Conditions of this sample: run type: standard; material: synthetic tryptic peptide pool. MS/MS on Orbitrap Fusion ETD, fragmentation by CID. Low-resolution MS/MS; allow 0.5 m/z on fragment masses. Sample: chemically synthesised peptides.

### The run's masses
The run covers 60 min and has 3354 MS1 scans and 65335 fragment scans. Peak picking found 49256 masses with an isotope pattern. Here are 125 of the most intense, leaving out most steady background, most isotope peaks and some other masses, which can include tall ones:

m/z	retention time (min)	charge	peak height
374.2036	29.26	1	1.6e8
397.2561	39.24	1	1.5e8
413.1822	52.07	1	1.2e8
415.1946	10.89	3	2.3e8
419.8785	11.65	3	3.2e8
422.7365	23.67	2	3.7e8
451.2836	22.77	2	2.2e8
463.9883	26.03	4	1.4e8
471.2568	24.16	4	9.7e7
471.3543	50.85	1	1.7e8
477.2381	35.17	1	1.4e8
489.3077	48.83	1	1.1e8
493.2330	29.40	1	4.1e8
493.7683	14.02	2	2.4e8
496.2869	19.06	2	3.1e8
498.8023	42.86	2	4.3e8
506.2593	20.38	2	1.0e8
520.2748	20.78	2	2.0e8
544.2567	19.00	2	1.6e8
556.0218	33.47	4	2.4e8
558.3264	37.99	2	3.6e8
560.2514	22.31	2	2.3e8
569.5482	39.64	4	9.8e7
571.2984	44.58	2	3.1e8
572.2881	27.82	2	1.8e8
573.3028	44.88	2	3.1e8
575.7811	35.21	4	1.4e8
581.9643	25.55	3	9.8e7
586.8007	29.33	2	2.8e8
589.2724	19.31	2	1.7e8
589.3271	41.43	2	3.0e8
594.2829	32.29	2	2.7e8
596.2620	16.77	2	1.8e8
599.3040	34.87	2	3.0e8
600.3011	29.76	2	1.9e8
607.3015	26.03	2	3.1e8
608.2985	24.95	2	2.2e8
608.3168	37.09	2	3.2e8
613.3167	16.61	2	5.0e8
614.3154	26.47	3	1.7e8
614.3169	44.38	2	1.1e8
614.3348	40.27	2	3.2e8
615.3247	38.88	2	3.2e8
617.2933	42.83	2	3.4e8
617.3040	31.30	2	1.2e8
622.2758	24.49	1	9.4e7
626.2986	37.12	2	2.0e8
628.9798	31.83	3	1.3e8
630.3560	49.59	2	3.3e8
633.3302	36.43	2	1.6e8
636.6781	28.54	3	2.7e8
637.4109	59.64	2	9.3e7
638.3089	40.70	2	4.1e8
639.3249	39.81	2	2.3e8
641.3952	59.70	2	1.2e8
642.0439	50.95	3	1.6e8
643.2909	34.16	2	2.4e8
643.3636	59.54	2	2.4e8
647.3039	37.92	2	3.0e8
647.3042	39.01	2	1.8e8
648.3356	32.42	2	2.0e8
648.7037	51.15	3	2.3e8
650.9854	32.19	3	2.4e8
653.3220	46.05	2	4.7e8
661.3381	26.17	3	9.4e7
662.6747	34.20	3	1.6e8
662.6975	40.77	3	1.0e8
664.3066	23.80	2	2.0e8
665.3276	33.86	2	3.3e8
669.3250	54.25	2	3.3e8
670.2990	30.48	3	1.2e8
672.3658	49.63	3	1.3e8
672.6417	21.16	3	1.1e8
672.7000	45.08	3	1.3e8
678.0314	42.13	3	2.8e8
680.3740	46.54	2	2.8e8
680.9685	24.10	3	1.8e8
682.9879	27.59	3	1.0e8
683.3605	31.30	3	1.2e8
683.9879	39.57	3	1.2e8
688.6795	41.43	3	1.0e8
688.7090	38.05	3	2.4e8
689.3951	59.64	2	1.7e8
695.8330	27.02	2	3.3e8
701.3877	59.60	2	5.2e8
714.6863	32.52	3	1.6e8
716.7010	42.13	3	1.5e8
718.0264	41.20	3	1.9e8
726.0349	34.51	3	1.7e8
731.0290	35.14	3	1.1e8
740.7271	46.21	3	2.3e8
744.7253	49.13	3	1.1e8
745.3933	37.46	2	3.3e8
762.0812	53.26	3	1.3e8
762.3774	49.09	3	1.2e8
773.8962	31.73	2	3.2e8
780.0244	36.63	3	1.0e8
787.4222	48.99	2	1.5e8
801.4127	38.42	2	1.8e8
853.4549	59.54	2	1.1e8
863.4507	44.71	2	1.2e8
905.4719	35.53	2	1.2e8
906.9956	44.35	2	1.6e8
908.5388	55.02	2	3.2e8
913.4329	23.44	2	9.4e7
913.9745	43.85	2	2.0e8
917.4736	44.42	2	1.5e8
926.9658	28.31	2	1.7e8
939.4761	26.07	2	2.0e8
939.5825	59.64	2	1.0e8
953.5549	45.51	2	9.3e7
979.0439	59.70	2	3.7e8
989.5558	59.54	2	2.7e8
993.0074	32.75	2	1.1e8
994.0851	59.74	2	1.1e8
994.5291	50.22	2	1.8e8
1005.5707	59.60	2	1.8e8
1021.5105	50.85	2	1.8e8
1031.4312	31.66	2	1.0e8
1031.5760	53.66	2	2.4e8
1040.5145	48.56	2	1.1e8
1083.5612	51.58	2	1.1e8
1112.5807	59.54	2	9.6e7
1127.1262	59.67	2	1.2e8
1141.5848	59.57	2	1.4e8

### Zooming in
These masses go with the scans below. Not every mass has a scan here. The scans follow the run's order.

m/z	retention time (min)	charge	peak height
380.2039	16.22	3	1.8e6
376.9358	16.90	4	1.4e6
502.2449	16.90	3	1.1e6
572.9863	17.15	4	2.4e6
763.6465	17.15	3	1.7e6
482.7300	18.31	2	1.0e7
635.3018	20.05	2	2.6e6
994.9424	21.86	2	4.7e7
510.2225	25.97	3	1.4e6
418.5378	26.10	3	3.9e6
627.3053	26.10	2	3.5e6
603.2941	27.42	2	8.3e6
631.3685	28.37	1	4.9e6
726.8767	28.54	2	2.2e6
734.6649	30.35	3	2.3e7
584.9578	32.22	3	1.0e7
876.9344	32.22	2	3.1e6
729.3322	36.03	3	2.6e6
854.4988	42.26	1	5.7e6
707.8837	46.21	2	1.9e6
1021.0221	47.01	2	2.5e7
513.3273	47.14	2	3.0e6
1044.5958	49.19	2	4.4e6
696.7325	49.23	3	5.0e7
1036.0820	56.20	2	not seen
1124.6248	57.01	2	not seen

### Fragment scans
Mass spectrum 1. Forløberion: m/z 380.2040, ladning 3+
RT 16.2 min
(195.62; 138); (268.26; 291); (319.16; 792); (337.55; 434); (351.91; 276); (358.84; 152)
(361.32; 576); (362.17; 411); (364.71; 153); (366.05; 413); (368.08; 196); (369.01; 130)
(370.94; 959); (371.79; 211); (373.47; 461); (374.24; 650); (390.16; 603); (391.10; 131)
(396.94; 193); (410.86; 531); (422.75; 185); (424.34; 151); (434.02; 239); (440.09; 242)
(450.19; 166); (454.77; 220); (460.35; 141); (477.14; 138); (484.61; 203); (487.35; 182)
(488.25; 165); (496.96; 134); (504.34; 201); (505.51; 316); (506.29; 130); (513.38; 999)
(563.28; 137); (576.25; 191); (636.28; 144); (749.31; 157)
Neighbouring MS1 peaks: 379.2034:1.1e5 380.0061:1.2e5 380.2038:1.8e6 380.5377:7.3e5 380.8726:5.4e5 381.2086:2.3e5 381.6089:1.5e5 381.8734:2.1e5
Candidates:
1) LGAHLAGEAGSR | fairly confident, 90%
Fragment ions: y3 (319.16), y4 (390.16), y4^2 (195.62), y6 (576.25), y10^2 (484.61), y11^2 (513.38), b6 (563.28), b8 (749.31), b9^2 (410.86), parent-18^3 (374.24), y4 iso1 (391.10)

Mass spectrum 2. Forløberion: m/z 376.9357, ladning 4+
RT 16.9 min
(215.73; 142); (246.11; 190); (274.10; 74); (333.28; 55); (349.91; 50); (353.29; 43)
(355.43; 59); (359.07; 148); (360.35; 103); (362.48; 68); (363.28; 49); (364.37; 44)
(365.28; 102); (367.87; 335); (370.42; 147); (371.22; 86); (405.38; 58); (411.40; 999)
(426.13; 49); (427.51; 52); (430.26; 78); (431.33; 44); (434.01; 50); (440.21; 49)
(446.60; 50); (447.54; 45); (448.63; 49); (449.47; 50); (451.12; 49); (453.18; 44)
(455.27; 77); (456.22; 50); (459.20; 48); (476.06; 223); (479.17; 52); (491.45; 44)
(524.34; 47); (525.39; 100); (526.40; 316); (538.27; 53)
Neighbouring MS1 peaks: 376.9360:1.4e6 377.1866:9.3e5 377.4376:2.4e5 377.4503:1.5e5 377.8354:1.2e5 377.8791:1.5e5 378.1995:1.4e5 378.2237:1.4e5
Candidates:
1) C[Carbamidomethyl]LPSHELTHPGEK | confident, 99%
Fragment ions: y3 (333.28), y4^2 (215.73), y11^3 (411.40), b2 (274.10), a2 (246.11)

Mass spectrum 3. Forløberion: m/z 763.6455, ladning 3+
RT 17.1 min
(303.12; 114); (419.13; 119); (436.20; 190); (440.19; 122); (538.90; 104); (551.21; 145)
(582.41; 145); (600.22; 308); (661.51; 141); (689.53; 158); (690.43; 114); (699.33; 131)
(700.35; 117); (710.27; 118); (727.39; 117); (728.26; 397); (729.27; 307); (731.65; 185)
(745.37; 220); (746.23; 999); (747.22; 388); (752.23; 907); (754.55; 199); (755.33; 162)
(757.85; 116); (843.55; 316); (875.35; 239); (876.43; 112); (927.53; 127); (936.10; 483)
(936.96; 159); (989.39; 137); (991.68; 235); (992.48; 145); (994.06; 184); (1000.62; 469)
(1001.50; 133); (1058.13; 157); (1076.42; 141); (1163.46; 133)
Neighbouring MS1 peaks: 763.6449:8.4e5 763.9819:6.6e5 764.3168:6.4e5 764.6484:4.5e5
Candidates:
1) EEC[Carbamidomethyl]GKC[Carbamidomethyl]FSQSSNFQC[Carbamidomethyl]HQR | confident, 99%
Fragment ions: y2 (303.12), y3 (440.19), y4 (600.22), y5 (728.26), y6 (875.35), y7 (989.39), y8 (1076.42), y8^2 (538.90), y9 (1163.46), y9^2 (582.41), y13^2 (843.55), y15^2 (936.10), b3 (419.13), b16^2 (994.06), b17^2 (1058.13), y5-18 (710.27), b6-18 (746.23), parent-18^3 (757.85), b6-18 iso1 (747.22), y6 iso1 (876.43)

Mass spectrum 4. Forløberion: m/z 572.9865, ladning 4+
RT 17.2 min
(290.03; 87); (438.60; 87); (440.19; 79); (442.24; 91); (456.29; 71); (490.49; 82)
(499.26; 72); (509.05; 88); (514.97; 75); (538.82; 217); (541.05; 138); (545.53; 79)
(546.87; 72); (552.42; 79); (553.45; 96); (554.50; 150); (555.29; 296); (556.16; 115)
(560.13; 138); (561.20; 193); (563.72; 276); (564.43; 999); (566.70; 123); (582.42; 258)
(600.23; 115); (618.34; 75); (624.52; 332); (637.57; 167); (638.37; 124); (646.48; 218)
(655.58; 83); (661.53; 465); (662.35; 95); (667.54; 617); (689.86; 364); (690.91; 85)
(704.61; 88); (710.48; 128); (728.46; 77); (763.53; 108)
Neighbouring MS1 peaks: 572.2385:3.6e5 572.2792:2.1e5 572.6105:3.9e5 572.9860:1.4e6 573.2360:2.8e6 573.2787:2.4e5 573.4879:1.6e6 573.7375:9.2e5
The same neutral mass as scan 3, at another charge and at about the same time. Recurring here: scan 3's y3, y4, y5, y8^2 and y9^2.
Candidates:
1) EEC[Carbamidomethyl]GKC[Carbamidomethyl]FSQSSNFQC[Carbamidomethyl]HQR | confident, 99%
Fragment ions: y3 (440.19), y4 (600.23), y5 (728.46), y8^2 (538.82), y9^2 (582.42), y10^2 (646.48), y11^2 (689.86), y12^2 (763.53), y15^3 (624.52), b7^2 (456.29), b9^2 (563.72)

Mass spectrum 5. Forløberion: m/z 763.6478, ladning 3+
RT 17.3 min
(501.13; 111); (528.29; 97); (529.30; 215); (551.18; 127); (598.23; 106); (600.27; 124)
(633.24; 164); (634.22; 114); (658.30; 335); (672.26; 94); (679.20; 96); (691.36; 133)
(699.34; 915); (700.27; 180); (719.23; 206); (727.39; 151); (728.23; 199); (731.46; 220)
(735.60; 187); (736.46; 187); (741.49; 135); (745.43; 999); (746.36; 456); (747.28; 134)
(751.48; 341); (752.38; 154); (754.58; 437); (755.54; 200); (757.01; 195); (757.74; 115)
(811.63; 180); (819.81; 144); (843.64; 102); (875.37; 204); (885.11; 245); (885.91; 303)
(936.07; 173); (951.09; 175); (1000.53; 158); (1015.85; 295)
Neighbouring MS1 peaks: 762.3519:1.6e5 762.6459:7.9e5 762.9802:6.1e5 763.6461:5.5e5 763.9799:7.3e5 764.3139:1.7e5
The same precursor as scan 3 and at about the same time. Shared peaks include that scan's y4, y5, y6, y13^2 and y15^2.
Candidates:
1) EEC[Carbamidomethyl]GKC[Carbamidomethyl]FSQSSNFQC[Carbamidomethyl]HQR | fairly confident, 90%
Fragment ions: y4 (600.27), y5 (728.23), y6 (875.37), y13^2 (843.64), y15^2 (936.07), y16^2 (1015.85), parent-18^3 (757.74)

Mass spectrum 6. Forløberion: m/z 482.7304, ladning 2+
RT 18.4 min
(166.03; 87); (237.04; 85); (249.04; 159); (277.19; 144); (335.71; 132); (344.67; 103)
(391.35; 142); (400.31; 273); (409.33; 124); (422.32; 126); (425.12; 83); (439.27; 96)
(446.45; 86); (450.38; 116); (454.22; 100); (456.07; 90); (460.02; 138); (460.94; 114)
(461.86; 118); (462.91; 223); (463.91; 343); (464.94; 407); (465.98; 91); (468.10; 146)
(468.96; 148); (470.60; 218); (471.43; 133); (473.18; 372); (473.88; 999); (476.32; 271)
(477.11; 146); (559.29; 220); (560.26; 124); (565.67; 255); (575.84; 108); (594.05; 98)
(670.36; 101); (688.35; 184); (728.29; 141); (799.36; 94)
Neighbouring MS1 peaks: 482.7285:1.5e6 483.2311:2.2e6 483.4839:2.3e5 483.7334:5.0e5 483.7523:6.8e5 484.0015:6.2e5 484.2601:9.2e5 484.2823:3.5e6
Candidates:
1) FEEHGKAF | confident, 99%
Fragment ions: y1 (166.03), y2 (237.04), y4 (422.32), y5 (559.29), y6 (688.35), y6^2 (344.67), y7^2 (409.33), b2 (277.19), b6 (728.29), b7 (799.36), y6-18 (670.36), a2 (249.04), parent-18^2 (473.88)

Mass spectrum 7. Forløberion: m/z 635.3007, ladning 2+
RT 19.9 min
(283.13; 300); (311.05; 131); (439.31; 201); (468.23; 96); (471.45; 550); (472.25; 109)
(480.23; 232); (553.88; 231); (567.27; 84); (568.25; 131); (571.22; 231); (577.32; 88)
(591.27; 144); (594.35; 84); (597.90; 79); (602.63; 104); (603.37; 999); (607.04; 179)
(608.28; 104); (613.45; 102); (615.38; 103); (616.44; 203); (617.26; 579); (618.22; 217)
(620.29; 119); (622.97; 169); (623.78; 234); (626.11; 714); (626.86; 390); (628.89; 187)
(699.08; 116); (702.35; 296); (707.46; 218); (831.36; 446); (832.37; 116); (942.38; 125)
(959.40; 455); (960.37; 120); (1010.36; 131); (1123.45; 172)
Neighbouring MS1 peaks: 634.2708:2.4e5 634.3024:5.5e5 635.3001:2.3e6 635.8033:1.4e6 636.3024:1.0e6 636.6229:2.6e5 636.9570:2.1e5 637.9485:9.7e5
Candidates:
1) YFQESM[Oxidation]AHLK | confident, 99%
Fragment ions: y4 (468.23), y5 (615.38), y6 (702.35), y7 (831.36), y8 (959.40), y8^2 (480.23), y9^2 (553.88), b2 (311.05), b3 (439.31), b4 (568.25), b8 (1010.36), b9 (1123.45), y8-17 (942.38), a2 (283.13), parent-18^2 (626.11), y7 iso1 (832.37), y8 iso1 (960.37)

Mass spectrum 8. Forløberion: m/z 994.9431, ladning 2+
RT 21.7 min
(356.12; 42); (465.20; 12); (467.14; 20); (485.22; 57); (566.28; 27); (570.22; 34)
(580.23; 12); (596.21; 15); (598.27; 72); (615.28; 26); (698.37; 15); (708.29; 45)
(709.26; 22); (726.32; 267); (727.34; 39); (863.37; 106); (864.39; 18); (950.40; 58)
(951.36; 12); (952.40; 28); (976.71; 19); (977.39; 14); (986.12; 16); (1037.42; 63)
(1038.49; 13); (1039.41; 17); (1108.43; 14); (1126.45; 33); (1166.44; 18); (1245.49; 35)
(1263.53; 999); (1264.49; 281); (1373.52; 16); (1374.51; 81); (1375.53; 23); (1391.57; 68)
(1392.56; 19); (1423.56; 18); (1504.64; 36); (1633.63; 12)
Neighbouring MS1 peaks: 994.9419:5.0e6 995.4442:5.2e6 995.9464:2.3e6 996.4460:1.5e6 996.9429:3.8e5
Candidates:
1) PEEELQPESSPAETSAC[Carbamidomethyl]K | confident, 99%
Fragment ions: y4 (465.20), y5 (566.28), y8 (863.37), y9 (950.40), y10 (1037.42), y12 (1263.53), y13 (1391.57), y14 (1504.64), b3 (356.12), b4 (485.22), b5 (598.27), b6 (726.32), b8 (952.40), b9 (1039.41), b10 (1126.45), b13 (1423.56), y12-18 (1245.49), y13-17 (1374.51), b4-18 (467.14), b5-18 (580.23), b6-18 (708.29), b10-18 (1108.43), a5 (570.22), b6 iso1 (727.34), y8 iso1 (864.39), y9 iso1 (951.36), y10 iso1 (1038.49), y12 iso1 (1264.49), y13-17 iso1 (1375.53), y13 iso1 (1392.56)

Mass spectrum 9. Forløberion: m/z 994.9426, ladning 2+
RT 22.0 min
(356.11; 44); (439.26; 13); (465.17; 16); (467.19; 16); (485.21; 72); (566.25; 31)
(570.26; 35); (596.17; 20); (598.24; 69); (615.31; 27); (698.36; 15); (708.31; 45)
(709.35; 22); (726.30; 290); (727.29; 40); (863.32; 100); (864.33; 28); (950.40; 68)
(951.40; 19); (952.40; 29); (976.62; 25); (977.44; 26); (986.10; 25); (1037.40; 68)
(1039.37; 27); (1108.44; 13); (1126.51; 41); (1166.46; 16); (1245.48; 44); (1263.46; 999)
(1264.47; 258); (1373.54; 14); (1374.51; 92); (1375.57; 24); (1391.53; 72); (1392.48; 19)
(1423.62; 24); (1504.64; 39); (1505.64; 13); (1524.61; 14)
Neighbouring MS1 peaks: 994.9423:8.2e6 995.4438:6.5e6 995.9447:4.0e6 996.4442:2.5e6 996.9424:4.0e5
Same precursor as scan 8 and at about the same time. The peaks in common include that scan's y4, y5, y8, y9, y10, y12, y13 and y14.
Candidates:
1) PEEELQPESSPAETSAC[Carbamidomethyl]K | confident, 99%
Fragment ions: y4 (465.17), y5 (566.25), y8 (863.32), y9 (950.40), y10 (1037.40), y11 (1166.46), y12 (1263.46), y13 (1391.53), y14 (1504.64), b3 (356.11), b4 (485.21), b5 (598.24), b6 (726.30), b8 (952.40), b9 (1039.37), b10 (1126.51), b13 (1423.62), b14 (1524.61), y12-18 (1245.48), y13-18 (1373.54), y13-17 (1374.51), b4-18 (467.19), b6-18 (708.31), b10-18 (1108.44), a5 (570.26), parent-18^2 (986.10), b6 iso1 (727.29), y8 iso1 (864.33), y9 iso1 (951.40), y12 iso1 (1264.47), y13-17 iso1 (1375.57), y13 iso1 (1392.48), y14 iso1 (1505.64)

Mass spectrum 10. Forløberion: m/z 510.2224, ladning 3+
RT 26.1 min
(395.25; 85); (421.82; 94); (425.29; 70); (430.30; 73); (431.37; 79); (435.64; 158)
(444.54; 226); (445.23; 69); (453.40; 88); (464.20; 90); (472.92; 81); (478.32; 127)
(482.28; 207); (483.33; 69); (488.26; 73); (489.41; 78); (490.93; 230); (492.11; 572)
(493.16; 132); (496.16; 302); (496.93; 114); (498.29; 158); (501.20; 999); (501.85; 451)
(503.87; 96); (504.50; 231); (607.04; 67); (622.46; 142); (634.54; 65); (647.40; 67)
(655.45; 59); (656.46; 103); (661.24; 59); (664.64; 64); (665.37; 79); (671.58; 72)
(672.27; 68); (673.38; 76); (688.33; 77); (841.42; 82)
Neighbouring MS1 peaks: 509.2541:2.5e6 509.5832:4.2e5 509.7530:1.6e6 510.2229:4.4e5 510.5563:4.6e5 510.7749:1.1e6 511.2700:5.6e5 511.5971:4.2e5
Candidates: no confident match

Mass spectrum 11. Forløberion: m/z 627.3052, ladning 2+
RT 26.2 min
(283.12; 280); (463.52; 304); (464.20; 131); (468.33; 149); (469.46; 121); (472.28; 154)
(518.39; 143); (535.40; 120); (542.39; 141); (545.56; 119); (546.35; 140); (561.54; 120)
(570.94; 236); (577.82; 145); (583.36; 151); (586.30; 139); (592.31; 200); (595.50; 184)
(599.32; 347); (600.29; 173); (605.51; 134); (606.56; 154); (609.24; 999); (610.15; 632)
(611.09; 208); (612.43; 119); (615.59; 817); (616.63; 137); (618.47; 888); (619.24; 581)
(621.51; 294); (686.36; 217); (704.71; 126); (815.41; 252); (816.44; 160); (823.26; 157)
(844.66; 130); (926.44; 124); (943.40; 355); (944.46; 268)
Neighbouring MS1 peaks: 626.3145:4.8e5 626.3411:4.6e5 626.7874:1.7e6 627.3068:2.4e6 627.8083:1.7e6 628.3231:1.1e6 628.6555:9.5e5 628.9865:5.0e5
Against scan 7, this peptide measures about 15.99 Da lighter. Shared peaks include scan 7's y4. Moved by the same mass, divided by the ion's charge: scan 7's y5 to 599.32, y6 to 686.36, y7 to 815.41, y8 to 943.40, y8^2 to 472.28.
Candidates:
1) YFQESMAHLK | confident, 99%
Fragment ions: y4 (468.33), y5 (599.32), y6 (686.36), y7 (815.41), y8 (943.40), y8^2 (472.28), y8-17 (926.44), a2 (283.12), parent-18^2 (618.47), y5 iso1 (600.29), y7 iso1 (816.44), y8 iso1 (944.46)

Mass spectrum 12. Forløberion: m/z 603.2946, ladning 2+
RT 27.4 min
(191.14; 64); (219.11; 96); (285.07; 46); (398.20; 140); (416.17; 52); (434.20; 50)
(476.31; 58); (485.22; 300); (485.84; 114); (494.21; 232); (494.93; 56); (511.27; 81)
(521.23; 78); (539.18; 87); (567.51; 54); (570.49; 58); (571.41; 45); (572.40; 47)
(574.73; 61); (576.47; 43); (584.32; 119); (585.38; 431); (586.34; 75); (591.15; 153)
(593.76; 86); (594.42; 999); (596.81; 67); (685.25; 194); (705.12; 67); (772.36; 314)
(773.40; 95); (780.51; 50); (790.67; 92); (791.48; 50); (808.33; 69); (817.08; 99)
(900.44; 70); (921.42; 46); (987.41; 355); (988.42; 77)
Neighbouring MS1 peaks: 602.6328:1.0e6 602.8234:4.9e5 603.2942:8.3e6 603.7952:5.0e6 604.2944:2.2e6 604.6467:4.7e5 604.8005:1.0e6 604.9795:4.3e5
Candidates:
1) AFSQSSSLIEH | confident, 99%
Fragment ions: y2 (285.07), y3 (398.20), y4 (511.27), y6 (685.25), y7 (772.36), y8 (900.44), y9 (987.41), b2 (219.11), b4 (434.20), b5 (521.23), b8 (808.33), b9 (921.42), y9-18^2 (485.22), b4-18 (416.17), b6-17 (591.15), a2 (191.14), y9^2 or y4-17 (494.21), parent-18^2 (594.42), y7 iso1 (773.40), y9 iso1 (988.42)

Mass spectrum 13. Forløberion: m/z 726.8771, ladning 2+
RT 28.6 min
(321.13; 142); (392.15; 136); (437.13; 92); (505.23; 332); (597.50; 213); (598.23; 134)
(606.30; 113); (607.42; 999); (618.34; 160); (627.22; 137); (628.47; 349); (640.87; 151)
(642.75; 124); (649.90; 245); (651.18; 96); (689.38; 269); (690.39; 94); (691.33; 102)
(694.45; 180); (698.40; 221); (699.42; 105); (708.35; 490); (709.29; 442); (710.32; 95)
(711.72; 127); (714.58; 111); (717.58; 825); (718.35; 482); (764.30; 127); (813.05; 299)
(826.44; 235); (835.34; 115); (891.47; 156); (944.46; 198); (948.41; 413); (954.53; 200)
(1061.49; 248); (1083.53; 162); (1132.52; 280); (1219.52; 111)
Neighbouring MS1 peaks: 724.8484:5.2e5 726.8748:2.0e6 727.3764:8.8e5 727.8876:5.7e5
Candidates:
1) GPSQEQHAILASSK | confident, 99%
Fragment ions: y3 (321.13), y4 (392.15), y5 (505.23), y6 (618.34), y7 (689.38), y8 (826.44), y9 (954.53), y10 (1083.53), y11^2 (606.30), y12^2 (649.90), y13^2 (698.40), b6 (627.22), b7 (764.30), b8 (835.34), b9 (948.41), b10 (1061.49), b11 (1132.52), b12 (1219.52), parent-18^2 (717.58), y7 iso1 (690.39)

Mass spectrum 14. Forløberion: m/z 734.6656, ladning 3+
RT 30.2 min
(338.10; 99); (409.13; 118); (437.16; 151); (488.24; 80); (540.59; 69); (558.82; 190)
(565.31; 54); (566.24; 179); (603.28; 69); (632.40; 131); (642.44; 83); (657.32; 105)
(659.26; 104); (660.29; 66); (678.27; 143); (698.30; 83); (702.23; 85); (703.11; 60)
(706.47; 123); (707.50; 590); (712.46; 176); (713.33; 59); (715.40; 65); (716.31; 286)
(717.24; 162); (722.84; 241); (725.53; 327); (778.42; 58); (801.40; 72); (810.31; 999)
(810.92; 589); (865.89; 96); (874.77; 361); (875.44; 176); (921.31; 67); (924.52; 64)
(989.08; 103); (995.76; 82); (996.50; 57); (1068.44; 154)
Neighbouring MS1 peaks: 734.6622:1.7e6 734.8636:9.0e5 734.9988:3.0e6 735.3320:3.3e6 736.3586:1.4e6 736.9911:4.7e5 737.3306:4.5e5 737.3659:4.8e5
Candidates:
1) QPEVEPVC[Carbamidomethyl]FPAM[Oxidation]GSPTM[Oxidation]HR | confident, 98%
Fragment ions: y5 (657.32), y7 (801.40), y10^2 (558.82), y11^2 (632.40), y12^2 (712.46), y14^2 (810.31), y14^3 (540.59), y15^2 (874.77), y16^2 (924.52), y17^2 (989.08), y15-18^2 (865.89), b3-17 (338.10), b4-17 (437.16), b5-18 (565.31), b5-17 (566.24), b8-18 (921.31), b9-18 (1068.44)

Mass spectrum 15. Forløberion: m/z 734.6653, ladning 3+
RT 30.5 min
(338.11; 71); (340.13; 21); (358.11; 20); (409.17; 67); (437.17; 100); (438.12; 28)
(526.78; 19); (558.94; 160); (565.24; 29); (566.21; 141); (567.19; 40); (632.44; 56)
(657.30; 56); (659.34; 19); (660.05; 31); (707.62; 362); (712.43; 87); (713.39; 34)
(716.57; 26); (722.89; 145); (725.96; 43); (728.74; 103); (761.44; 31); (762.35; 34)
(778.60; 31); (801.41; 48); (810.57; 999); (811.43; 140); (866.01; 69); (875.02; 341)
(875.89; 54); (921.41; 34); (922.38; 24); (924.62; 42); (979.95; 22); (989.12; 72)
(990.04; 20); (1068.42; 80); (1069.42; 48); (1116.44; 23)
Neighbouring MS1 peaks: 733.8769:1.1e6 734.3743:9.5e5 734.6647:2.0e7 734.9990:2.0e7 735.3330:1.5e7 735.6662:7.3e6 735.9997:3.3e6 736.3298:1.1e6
Same precursor as scan 14 and at about the same time. Recurring here: scan 14's y7, y10^2, y11^2, y12^2, y14^2, y15^2, y16^2 and y17^2.
Candidates:
1) QPEVEPVC[Carbamidomethyl]FPAM[Oxidation]GSPTM[Oxidation]HR | confident, 98%
Fragment ions: y5 (657.30), y7 (801.41), y10 (1116.44), y10^2 (558.94), y11^2 (632.44), y12^2 (712.43), y14^2 (810.57), y15^2 (875.02), y16^2 (924.62), y17^2 (989.12), y15-18^2 (866.01), y17-18^2 (979.95), b3-17 (338.11), b4-17 (437.17), b5-18 (565.24), b5-17 (566.21), b7-18 (761.44), b8-18 (921.41), b9-18 (1068.42), parent-18^3 (728.74), b4-17 iso1 (438.12), b5-17 iso1 (567.19), b9-18 iso1 (1069.42)

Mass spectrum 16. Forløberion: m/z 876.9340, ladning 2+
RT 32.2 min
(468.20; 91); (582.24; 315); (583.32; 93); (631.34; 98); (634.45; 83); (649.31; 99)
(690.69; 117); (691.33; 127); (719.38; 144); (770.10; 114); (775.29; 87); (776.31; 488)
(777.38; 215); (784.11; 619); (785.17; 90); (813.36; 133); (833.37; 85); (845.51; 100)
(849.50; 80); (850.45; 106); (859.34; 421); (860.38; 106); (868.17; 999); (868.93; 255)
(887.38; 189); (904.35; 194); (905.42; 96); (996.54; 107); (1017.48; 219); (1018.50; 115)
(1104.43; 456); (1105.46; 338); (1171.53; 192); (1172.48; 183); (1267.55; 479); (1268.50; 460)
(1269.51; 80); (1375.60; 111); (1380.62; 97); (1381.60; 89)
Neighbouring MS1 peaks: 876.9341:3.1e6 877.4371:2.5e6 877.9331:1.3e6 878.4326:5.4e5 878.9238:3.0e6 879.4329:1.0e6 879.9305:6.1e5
Candidates:
1) SVGEIYSLQGHGFGSSK | confident, 99%
Fragment ions: y6 (582.24), y7 (719.38), y8 (776.31), y9 (904.35), y10 (1017.48), y11 (1104.43), y12 (1267.55), y12^2 (634.45), y13 (1380.62), y13^2 (691.33), y15^2 (784.11), y16^2 (833.37), b6 (649.31), b8 (849.50), b11 (1171.53), b13 (1375.60), y9-17 (887.38), b5-18 (468.20), b6-18 (631.34), parent-18^2 (868.17), y6 iso1 (583.32), y8 iso1 (777.38), y9 iso1 (905.42), y10 iso1 (1018.50), y11 iso1 (1105.46), y12 iso1 (1268.50), y13 iso1 (1381.60)

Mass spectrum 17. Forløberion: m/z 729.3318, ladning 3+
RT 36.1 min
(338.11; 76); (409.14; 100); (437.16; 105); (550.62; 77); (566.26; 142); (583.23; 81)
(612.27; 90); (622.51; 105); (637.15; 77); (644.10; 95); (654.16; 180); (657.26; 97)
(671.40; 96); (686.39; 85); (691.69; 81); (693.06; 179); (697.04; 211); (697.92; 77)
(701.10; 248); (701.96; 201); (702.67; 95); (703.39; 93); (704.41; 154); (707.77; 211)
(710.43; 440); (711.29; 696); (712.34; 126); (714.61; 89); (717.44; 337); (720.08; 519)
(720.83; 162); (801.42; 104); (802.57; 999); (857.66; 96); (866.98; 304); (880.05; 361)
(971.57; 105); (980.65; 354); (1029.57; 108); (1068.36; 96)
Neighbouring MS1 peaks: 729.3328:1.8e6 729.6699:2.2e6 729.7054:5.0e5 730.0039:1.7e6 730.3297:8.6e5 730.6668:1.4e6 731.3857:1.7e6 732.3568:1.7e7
Compared with scan 15, the neutral mass is about 16.00 Da lighter. Recurring here: scan 15's y5 and y7. Shifted by that mass, divided by the ion's charge: scan 15's y10^2 to 550.62, y12^2 to 704.41, y14^2 to 802.57, y15^2 to 866.98, y17^2 to 980.65.
Candidates:
1) QPEVEPVC[Carbamidomethyl]FPAMGSPTM[Oxidation]HR | tentative, 60%
2) QPEVEPVC[Carbamidomethyl]FPAM[Oxidation]GSPTMHR | doubtful, 30%
The peaks do not settle the modification site.
Fragment ions (top candidate): y5 (657.26), y7 (801.42), y10^2 (550.62), y12^2 (704.41), y14^2 (802.57), y15^2 (866.98), y17^2 (980.65), y18^2 (1029.57), b5 (583.23), b3-17 (338.11), b4-17 (437.16), b5-17 (566.26)

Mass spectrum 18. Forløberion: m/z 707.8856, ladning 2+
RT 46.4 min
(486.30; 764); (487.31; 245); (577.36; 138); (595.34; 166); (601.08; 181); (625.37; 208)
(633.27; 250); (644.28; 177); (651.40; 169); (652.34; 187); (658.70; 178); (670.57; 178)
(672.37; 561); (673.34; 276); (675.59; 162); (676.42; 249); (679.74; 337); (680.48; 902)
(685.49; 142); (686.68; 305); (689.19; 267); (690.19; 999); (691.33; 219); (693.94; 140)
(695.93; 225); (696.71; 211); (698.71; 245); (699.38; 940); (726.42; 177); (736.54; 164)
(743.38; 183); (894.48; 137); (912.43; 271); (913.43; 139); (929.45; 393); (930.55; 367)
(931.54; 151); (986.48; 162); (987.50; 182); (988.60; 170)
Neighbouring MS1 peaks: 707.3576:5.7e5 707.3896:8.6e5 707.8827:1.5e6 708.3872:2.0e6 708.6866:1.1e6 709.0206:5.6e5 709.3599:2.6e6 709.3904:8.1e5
Candidates:
1) VSELSNIWPELK | leaning, 80%
2) something else | doubtful, 20%
Fragment ions: y4 (486.30), y5 (672.37), y8 (986.48), b7 (743.38), b8 (929.45), b7-17 (726.42), b8-17 (912.43), y4 iso1 (487.31), y5 iso1 (673.34), b8-17 iso1 (913.43)

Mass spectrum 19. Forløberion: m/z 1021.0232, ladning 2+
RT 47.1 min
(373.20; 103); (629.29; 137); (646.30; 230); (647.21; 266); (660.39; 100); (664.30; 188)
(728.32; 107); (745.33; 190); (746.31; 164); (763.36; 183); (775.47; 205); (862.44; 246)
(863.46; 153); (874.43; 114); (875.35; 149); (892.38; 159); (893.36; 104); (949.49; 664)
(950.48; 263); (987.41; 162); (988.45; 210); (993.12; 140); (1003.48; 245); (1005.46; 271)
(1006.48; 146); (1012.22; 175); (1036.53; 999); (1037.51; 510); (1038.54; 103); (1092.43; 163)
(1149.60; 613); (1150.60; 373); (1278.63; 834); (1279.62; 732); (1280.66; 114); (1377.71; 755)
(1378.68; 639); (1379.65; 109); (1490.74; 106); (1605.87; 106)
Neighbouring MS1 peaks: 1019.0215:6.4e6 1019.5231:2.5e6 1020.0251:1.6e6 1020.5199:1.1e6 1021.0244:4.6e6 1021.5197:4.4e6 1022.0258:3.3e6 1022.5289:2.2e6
Candidates:
1) SYGENIVELSSSDSSLLLK | confident, 99%
Fragment ions: y3 (373.20), y6 (660.39), y7 (775.47), y8 (862.44), y9 (949.49), y10 (1036.53), y11 (1149.60), y12 (1278.63), y13 (1377.71), y14 (1490.74), b6 (664.30), b7 (763.36), b8 (892.38), b9 (1005.46), b10 (1092.43), b6-18 (646.30), b6-17 (647.21), b7-18 (745.33), b8-18 (874.43), b8-17 (875.35), b9-18 (987.41), b9-17 (988.45), parent-18^2 (1012.22), y8 iso1 (863.46), b8 iso1 (893.36), y9 iso1 (950.48), b9 iso1 (1006.48), y10 iso1 (1037.51), y11 iso1 (1150.60), y12 iso1 (1279.62), y13 iso1 (1378.68)

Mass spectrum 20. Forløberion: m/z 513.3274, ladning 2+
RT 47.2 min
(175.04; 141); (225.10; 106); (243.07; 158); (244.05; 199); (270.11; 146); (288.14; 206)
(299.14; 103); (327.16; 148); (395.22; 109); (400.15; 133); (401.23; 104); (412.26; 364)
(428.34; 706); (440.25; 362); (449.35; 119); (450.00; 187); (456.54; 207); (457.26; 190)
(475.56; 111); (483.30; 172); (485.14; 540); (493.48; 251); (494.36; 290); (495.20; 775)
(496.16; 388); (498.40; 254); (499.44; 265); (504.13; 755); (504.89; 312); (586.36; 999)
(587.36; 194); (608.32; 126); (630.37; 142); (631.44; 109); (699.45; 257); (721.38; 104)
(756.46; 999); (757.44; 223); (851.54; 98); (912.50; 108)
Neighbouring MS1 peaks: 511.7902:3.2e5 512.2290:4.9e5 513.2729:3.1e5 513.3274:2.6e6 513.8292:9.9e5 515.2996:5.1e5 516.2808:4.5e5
Candidates:
1) LGVGLANLLR | confident, 99%
Fragment ions: y1 (175.04), y2 (288.14), y3 (401.23), y5 (586.36), y6 (699.45), y7 (756.46), y8^2 (428.34), y9 (912.50), b3 (270.11), b4 (327.16), b5 (440.25), b9 (851.54), b7-17 (608.32), b8-17 (721.38), a4 (299.14), a6 (483.30), parent-18^2 (504.13), y5 iso1 (587.36), y7 iso1 (757.44)

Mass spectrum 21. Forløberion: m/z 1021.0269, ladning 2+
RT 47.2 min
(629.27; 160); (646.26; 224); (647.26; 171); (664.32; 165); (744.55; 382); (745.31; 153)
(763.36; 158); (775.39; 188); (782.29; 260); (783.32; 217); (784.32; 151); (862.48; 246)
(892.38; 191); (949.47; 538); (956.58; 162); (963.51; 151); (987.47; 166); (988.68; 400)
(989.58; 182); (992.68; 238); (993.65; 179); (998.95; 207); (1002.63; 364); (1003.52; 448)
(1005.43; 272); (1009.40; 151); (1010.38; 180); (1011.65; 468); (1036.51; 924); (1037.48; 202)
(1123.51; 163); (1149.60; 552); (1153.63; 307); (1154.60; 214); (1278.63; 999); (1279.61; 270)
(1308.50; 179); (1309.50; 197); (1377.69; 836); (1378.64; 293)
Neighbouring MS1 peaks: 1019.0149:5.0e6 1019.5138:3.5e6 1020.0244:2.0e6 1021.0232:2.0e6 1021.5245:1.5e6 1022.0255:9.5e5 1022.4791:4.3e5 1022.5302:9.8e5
The same precursor as scan 19 and at about the same time. The peaks in common include scan 19's b9, y7, y8, y9, y10, y11, y12 and y13.
Candidates:
1) SYGENIVELSSSDSSLLLK | fairly confident, 90%
Fragment ions: y7 (775.39), y8 (862.48), y9 (949.47), y10 (1036.51), y11 (1149.60), y12 (1278.63), y13 (1377.69), b6 (664.32), b7 (763.36), b8 (892.38), b9 (1005.43), b6-18 (646.26), b9-18 (987.47), parent-18^2 (1011.65), y10 iso1 (1037.48), y12 iso1 (1279.61), y13 iso1 (1378.64)

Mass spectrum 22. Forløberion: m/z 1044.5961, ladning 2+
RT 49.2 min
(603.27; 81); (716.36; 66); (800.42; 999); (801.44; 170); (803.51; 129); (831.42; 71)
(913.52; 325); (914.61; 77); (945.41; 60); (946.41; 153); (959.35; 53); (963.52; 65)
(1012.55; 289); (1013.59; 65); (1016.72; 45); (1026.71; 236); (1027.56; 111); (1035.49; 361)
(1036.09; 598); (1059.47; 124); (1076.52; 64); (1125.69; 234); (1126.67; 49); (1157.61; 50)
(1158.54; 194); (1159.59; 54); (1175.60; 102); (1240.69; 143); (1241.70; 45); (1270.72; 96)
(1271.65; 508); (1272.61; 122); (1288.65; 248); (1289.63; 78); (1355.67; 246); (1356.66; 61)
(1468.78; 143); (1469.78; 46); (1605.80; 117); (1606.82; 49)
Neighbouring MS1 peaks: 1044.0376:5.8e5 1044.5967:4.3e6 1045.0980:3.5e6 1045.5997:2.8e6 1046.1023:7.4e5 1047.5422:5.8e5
Candidates:
1) QLQIHLDDIVIPSAAVISR | fairly confident, 90%
Fragment ions: y8 (800.42), y9 (913.52), y10 (1012.55), y11 (1125.69), y12 (1240.69), y13 (1355.67), y14 (1468.78), y15 (1605.80), y15^2 (803.51), b8 (963.52), b9 (1076.52), b10 (1175.60), b11 (1288.65), b5-17 (603.27), b6-17 (716.36), b7-17 (831.42), b8-18 (945.41), b8-17 (946.41), b9-17 (1059.47), b10-18 (1157.61), b10-17 (1158.54), b11-18 (1270.72), b11-17 (1271.65), parent-18^2 (1035.49), y8 iso1 (801.44), y9 iso1 (914.61), y10 iso1 (1013.59), y11 iso1 (1126.67), b10-17 iso1 (1159.59), y12 iso1 (1241.70), b11-17 iso1 (1272.61), b11 iso1 (1289.63), y13 iso1 (1356.66), y14 iso1 (1469.78), y15 iso1 (1606.82)

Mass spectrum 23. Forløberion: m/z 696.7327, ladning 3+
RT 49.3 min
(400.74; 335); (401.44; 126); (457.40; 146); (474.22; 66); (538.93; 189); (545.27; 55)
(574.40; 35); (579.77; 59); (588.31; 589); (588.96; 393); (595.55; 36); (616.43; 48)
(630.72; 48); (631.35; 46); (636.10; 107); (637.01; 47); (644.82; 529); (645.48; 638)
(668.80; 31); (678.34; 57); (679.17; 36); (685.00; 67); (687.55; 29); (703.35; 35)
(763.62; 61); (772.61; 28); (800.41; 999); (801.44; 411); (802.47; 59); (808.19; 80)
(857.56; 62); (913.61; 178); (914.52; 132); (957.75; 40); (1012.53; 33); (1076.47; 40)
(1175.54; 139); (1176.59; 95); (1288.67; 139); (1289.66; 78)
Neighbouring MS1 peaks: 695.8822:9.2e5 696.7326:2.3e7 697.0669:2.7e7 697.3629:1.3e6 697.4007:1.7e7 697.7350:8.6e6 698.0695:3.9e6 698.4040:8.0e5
The same neutral mass as scan 22, at another charge and at about the same time. The peaks in common include scan 22's b9, b10, b11, y8, y9 and y10.
Candidates:
1) QLQIHLDDIVIPSAAVISR | confident, 99%
Fragment ions: y4 (474.22), y5 (545.27), y7 (703.35), y8 (800.41), y8^2 (400.74), y9 (913.61), y9^2 (457.40), y10 (1012.53), y13^2 (678.34), b9 (1076.47), b9^2 (538.93), b10 (1175.54), b10^2 (588.31), b11 (1288.67), b11^2 (644.82), b14^2 (772.61), b15^2 (808.19), b16^2 (857.56), b18^2 (957.75), b11-18^2 (636.10), y8 iso1 (801.44), y9 iso1 (914.52), b10 iso1 (1176.59), b11 iso1 (1289.66)

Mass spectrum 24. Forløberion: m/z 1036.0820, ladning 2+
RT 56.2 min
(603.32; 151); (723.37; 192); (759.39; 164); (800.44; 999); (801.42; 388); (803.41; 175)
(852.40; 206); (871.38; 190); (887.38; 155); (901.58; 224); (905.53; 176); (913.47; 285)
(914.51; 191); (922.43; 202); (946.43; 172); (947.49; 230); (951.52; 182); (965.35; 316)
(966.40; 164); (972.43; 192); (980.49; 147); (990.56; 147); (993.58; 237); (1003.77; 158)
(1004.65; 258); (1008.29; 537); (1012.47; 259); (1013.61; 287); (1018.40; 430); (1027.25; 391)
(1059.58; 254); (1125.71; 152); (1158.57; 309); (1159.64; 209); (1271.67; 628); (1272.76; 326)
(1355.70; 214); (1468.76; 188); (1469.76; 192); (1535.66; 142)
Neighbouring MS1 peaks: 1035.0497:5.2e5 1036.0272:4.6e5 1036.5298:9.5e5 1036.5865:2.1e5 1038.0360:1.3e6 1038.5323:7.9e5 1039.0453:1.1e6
Relative to scan 23, this peptide measures about 17.03 Da lighter. Recurring here: scan 23's y8, y9 and y10. Shifted by that mass: scan 23's b9 to 1059.58, b10 to 1158.57, b11 to 1271.67.
Candidates:
1) [Gln->pyro-Glu]-QLQIHLDDIVIPSAAVISR | confident, 99%
Fragment ions: y8 (800.44), y9 (913.47), y10 (1012.47), y11 (1125.71), y13 (1355.70), y14 (1468.76), y18^2 (980.49), b5 (603.32), b8 (946.43), b9 (1059.58), b10 (1158.57), b11 (1271.67), b17^2 (905.53), a7 or y15^2 (803.41), parent-18^2 (1027.25), y8 iso1 (801.42), y9 iso1 (914.51), b10 iso1 (1159.64), b11 iso1 (1272.76), y14 iso1 (1469.76)

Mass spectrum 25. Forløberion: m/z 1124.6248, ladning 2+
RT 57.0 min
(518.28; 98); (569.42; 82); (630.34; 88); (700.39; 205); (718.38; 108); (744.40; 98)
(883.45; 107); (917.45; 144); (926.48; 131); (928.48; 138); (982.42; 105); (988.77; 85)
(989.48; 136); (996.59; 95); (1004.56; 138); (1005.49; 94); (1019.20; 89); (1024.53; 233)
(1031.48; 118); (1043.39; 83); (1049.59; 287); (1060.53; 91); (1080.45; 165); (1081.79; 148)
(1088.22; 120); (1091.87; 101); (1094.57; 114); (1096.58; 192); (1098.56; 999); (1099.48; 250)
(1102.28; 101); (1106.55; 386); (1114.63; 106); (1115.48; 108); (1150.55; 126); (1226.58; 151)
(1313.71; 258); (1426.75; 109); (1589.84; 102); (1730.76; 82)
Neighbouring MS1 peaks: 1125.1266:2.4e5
Candidates:
1) LLTTMVYLSQPGTVLLWANK | fairly confident, 90%
Fragment ions: y4 (518.28), y6 (744.40), y10 (1098.56), y11 (1226.58), y12 (1313.71), y13 (1426.75), y14 (1589.84), b10 (1150.55), y8-18 (926.48), b8-18 (917.45), b9-18 (1004.56), parent-18^2 (1115.48), b9-18 iso1 (1005.49), y10 iso1 (1099.48)

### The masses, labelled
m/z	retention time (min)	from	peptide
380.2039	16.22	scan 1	LGAHLAGEAGSR
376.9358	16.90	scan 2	C[Carbamidomethyl]LPSHELTHPGEK
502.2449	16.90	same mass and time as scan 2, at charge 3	C[Carbamidomethyl]LPSHELTHPGEK
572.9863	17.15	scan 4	EEC[Carbamidomethyl]GKC[Carbamidomethyl]FSQSSNFQC[Carbamidomethyl]HQR
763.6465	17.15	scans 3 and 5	EEC[Carbamidomethyl]GKC[Carbamidomethyl]FSQSSNFQC[Carbamidomethyl]HQR
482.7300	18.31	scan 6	FEEHGKAF
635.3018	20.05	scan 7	YFQESM[Oxidation]AHLK
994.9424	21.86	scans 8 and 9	PEEELQPESSPAETSAC[Carbamidomethyl]K
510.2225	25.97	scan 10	unassigned
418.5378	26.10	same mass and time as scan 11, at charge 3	YFQESMAHLK
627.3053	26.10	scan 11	YFQESMAHLK
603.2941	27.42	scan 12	AFSQSSSLIEH
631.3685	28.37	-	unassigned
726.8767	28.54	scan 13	GPSQEQHAILASSK
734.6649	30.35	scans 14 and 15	QPEVEPVC[Carbamidomethyl]FPAM[Oxidation]GSPTM[Oxidation]HR
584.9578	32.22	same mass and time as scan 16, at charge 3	SVGEIYSLQGHGFGSSK
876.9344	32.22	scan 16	SVGEIYSLQGHGFGSSK
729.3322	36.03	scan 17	QPEVEPVC[Carbamidomethyl]FPAMGSPTM[Oxidation]HR (site uncertain)
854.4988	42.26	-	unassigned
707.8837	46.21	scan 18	VSELSNIWPELK (uncertain)
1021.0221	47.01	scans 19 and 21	SYGENIVELSSSDSSLLLK
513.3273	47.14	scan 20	LGVGLANLLR
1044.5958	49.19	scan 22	QLQIHLDDIVIPSAAVISR
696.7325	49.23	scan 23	QLQIHLDDIVIPSAAVISR
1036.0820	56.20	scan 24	[Gln->pyro-Glu]-QLQIHLDDIVIPSAAVISR
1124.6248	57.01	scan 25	LLTTMVYLSQPGTVLLWANK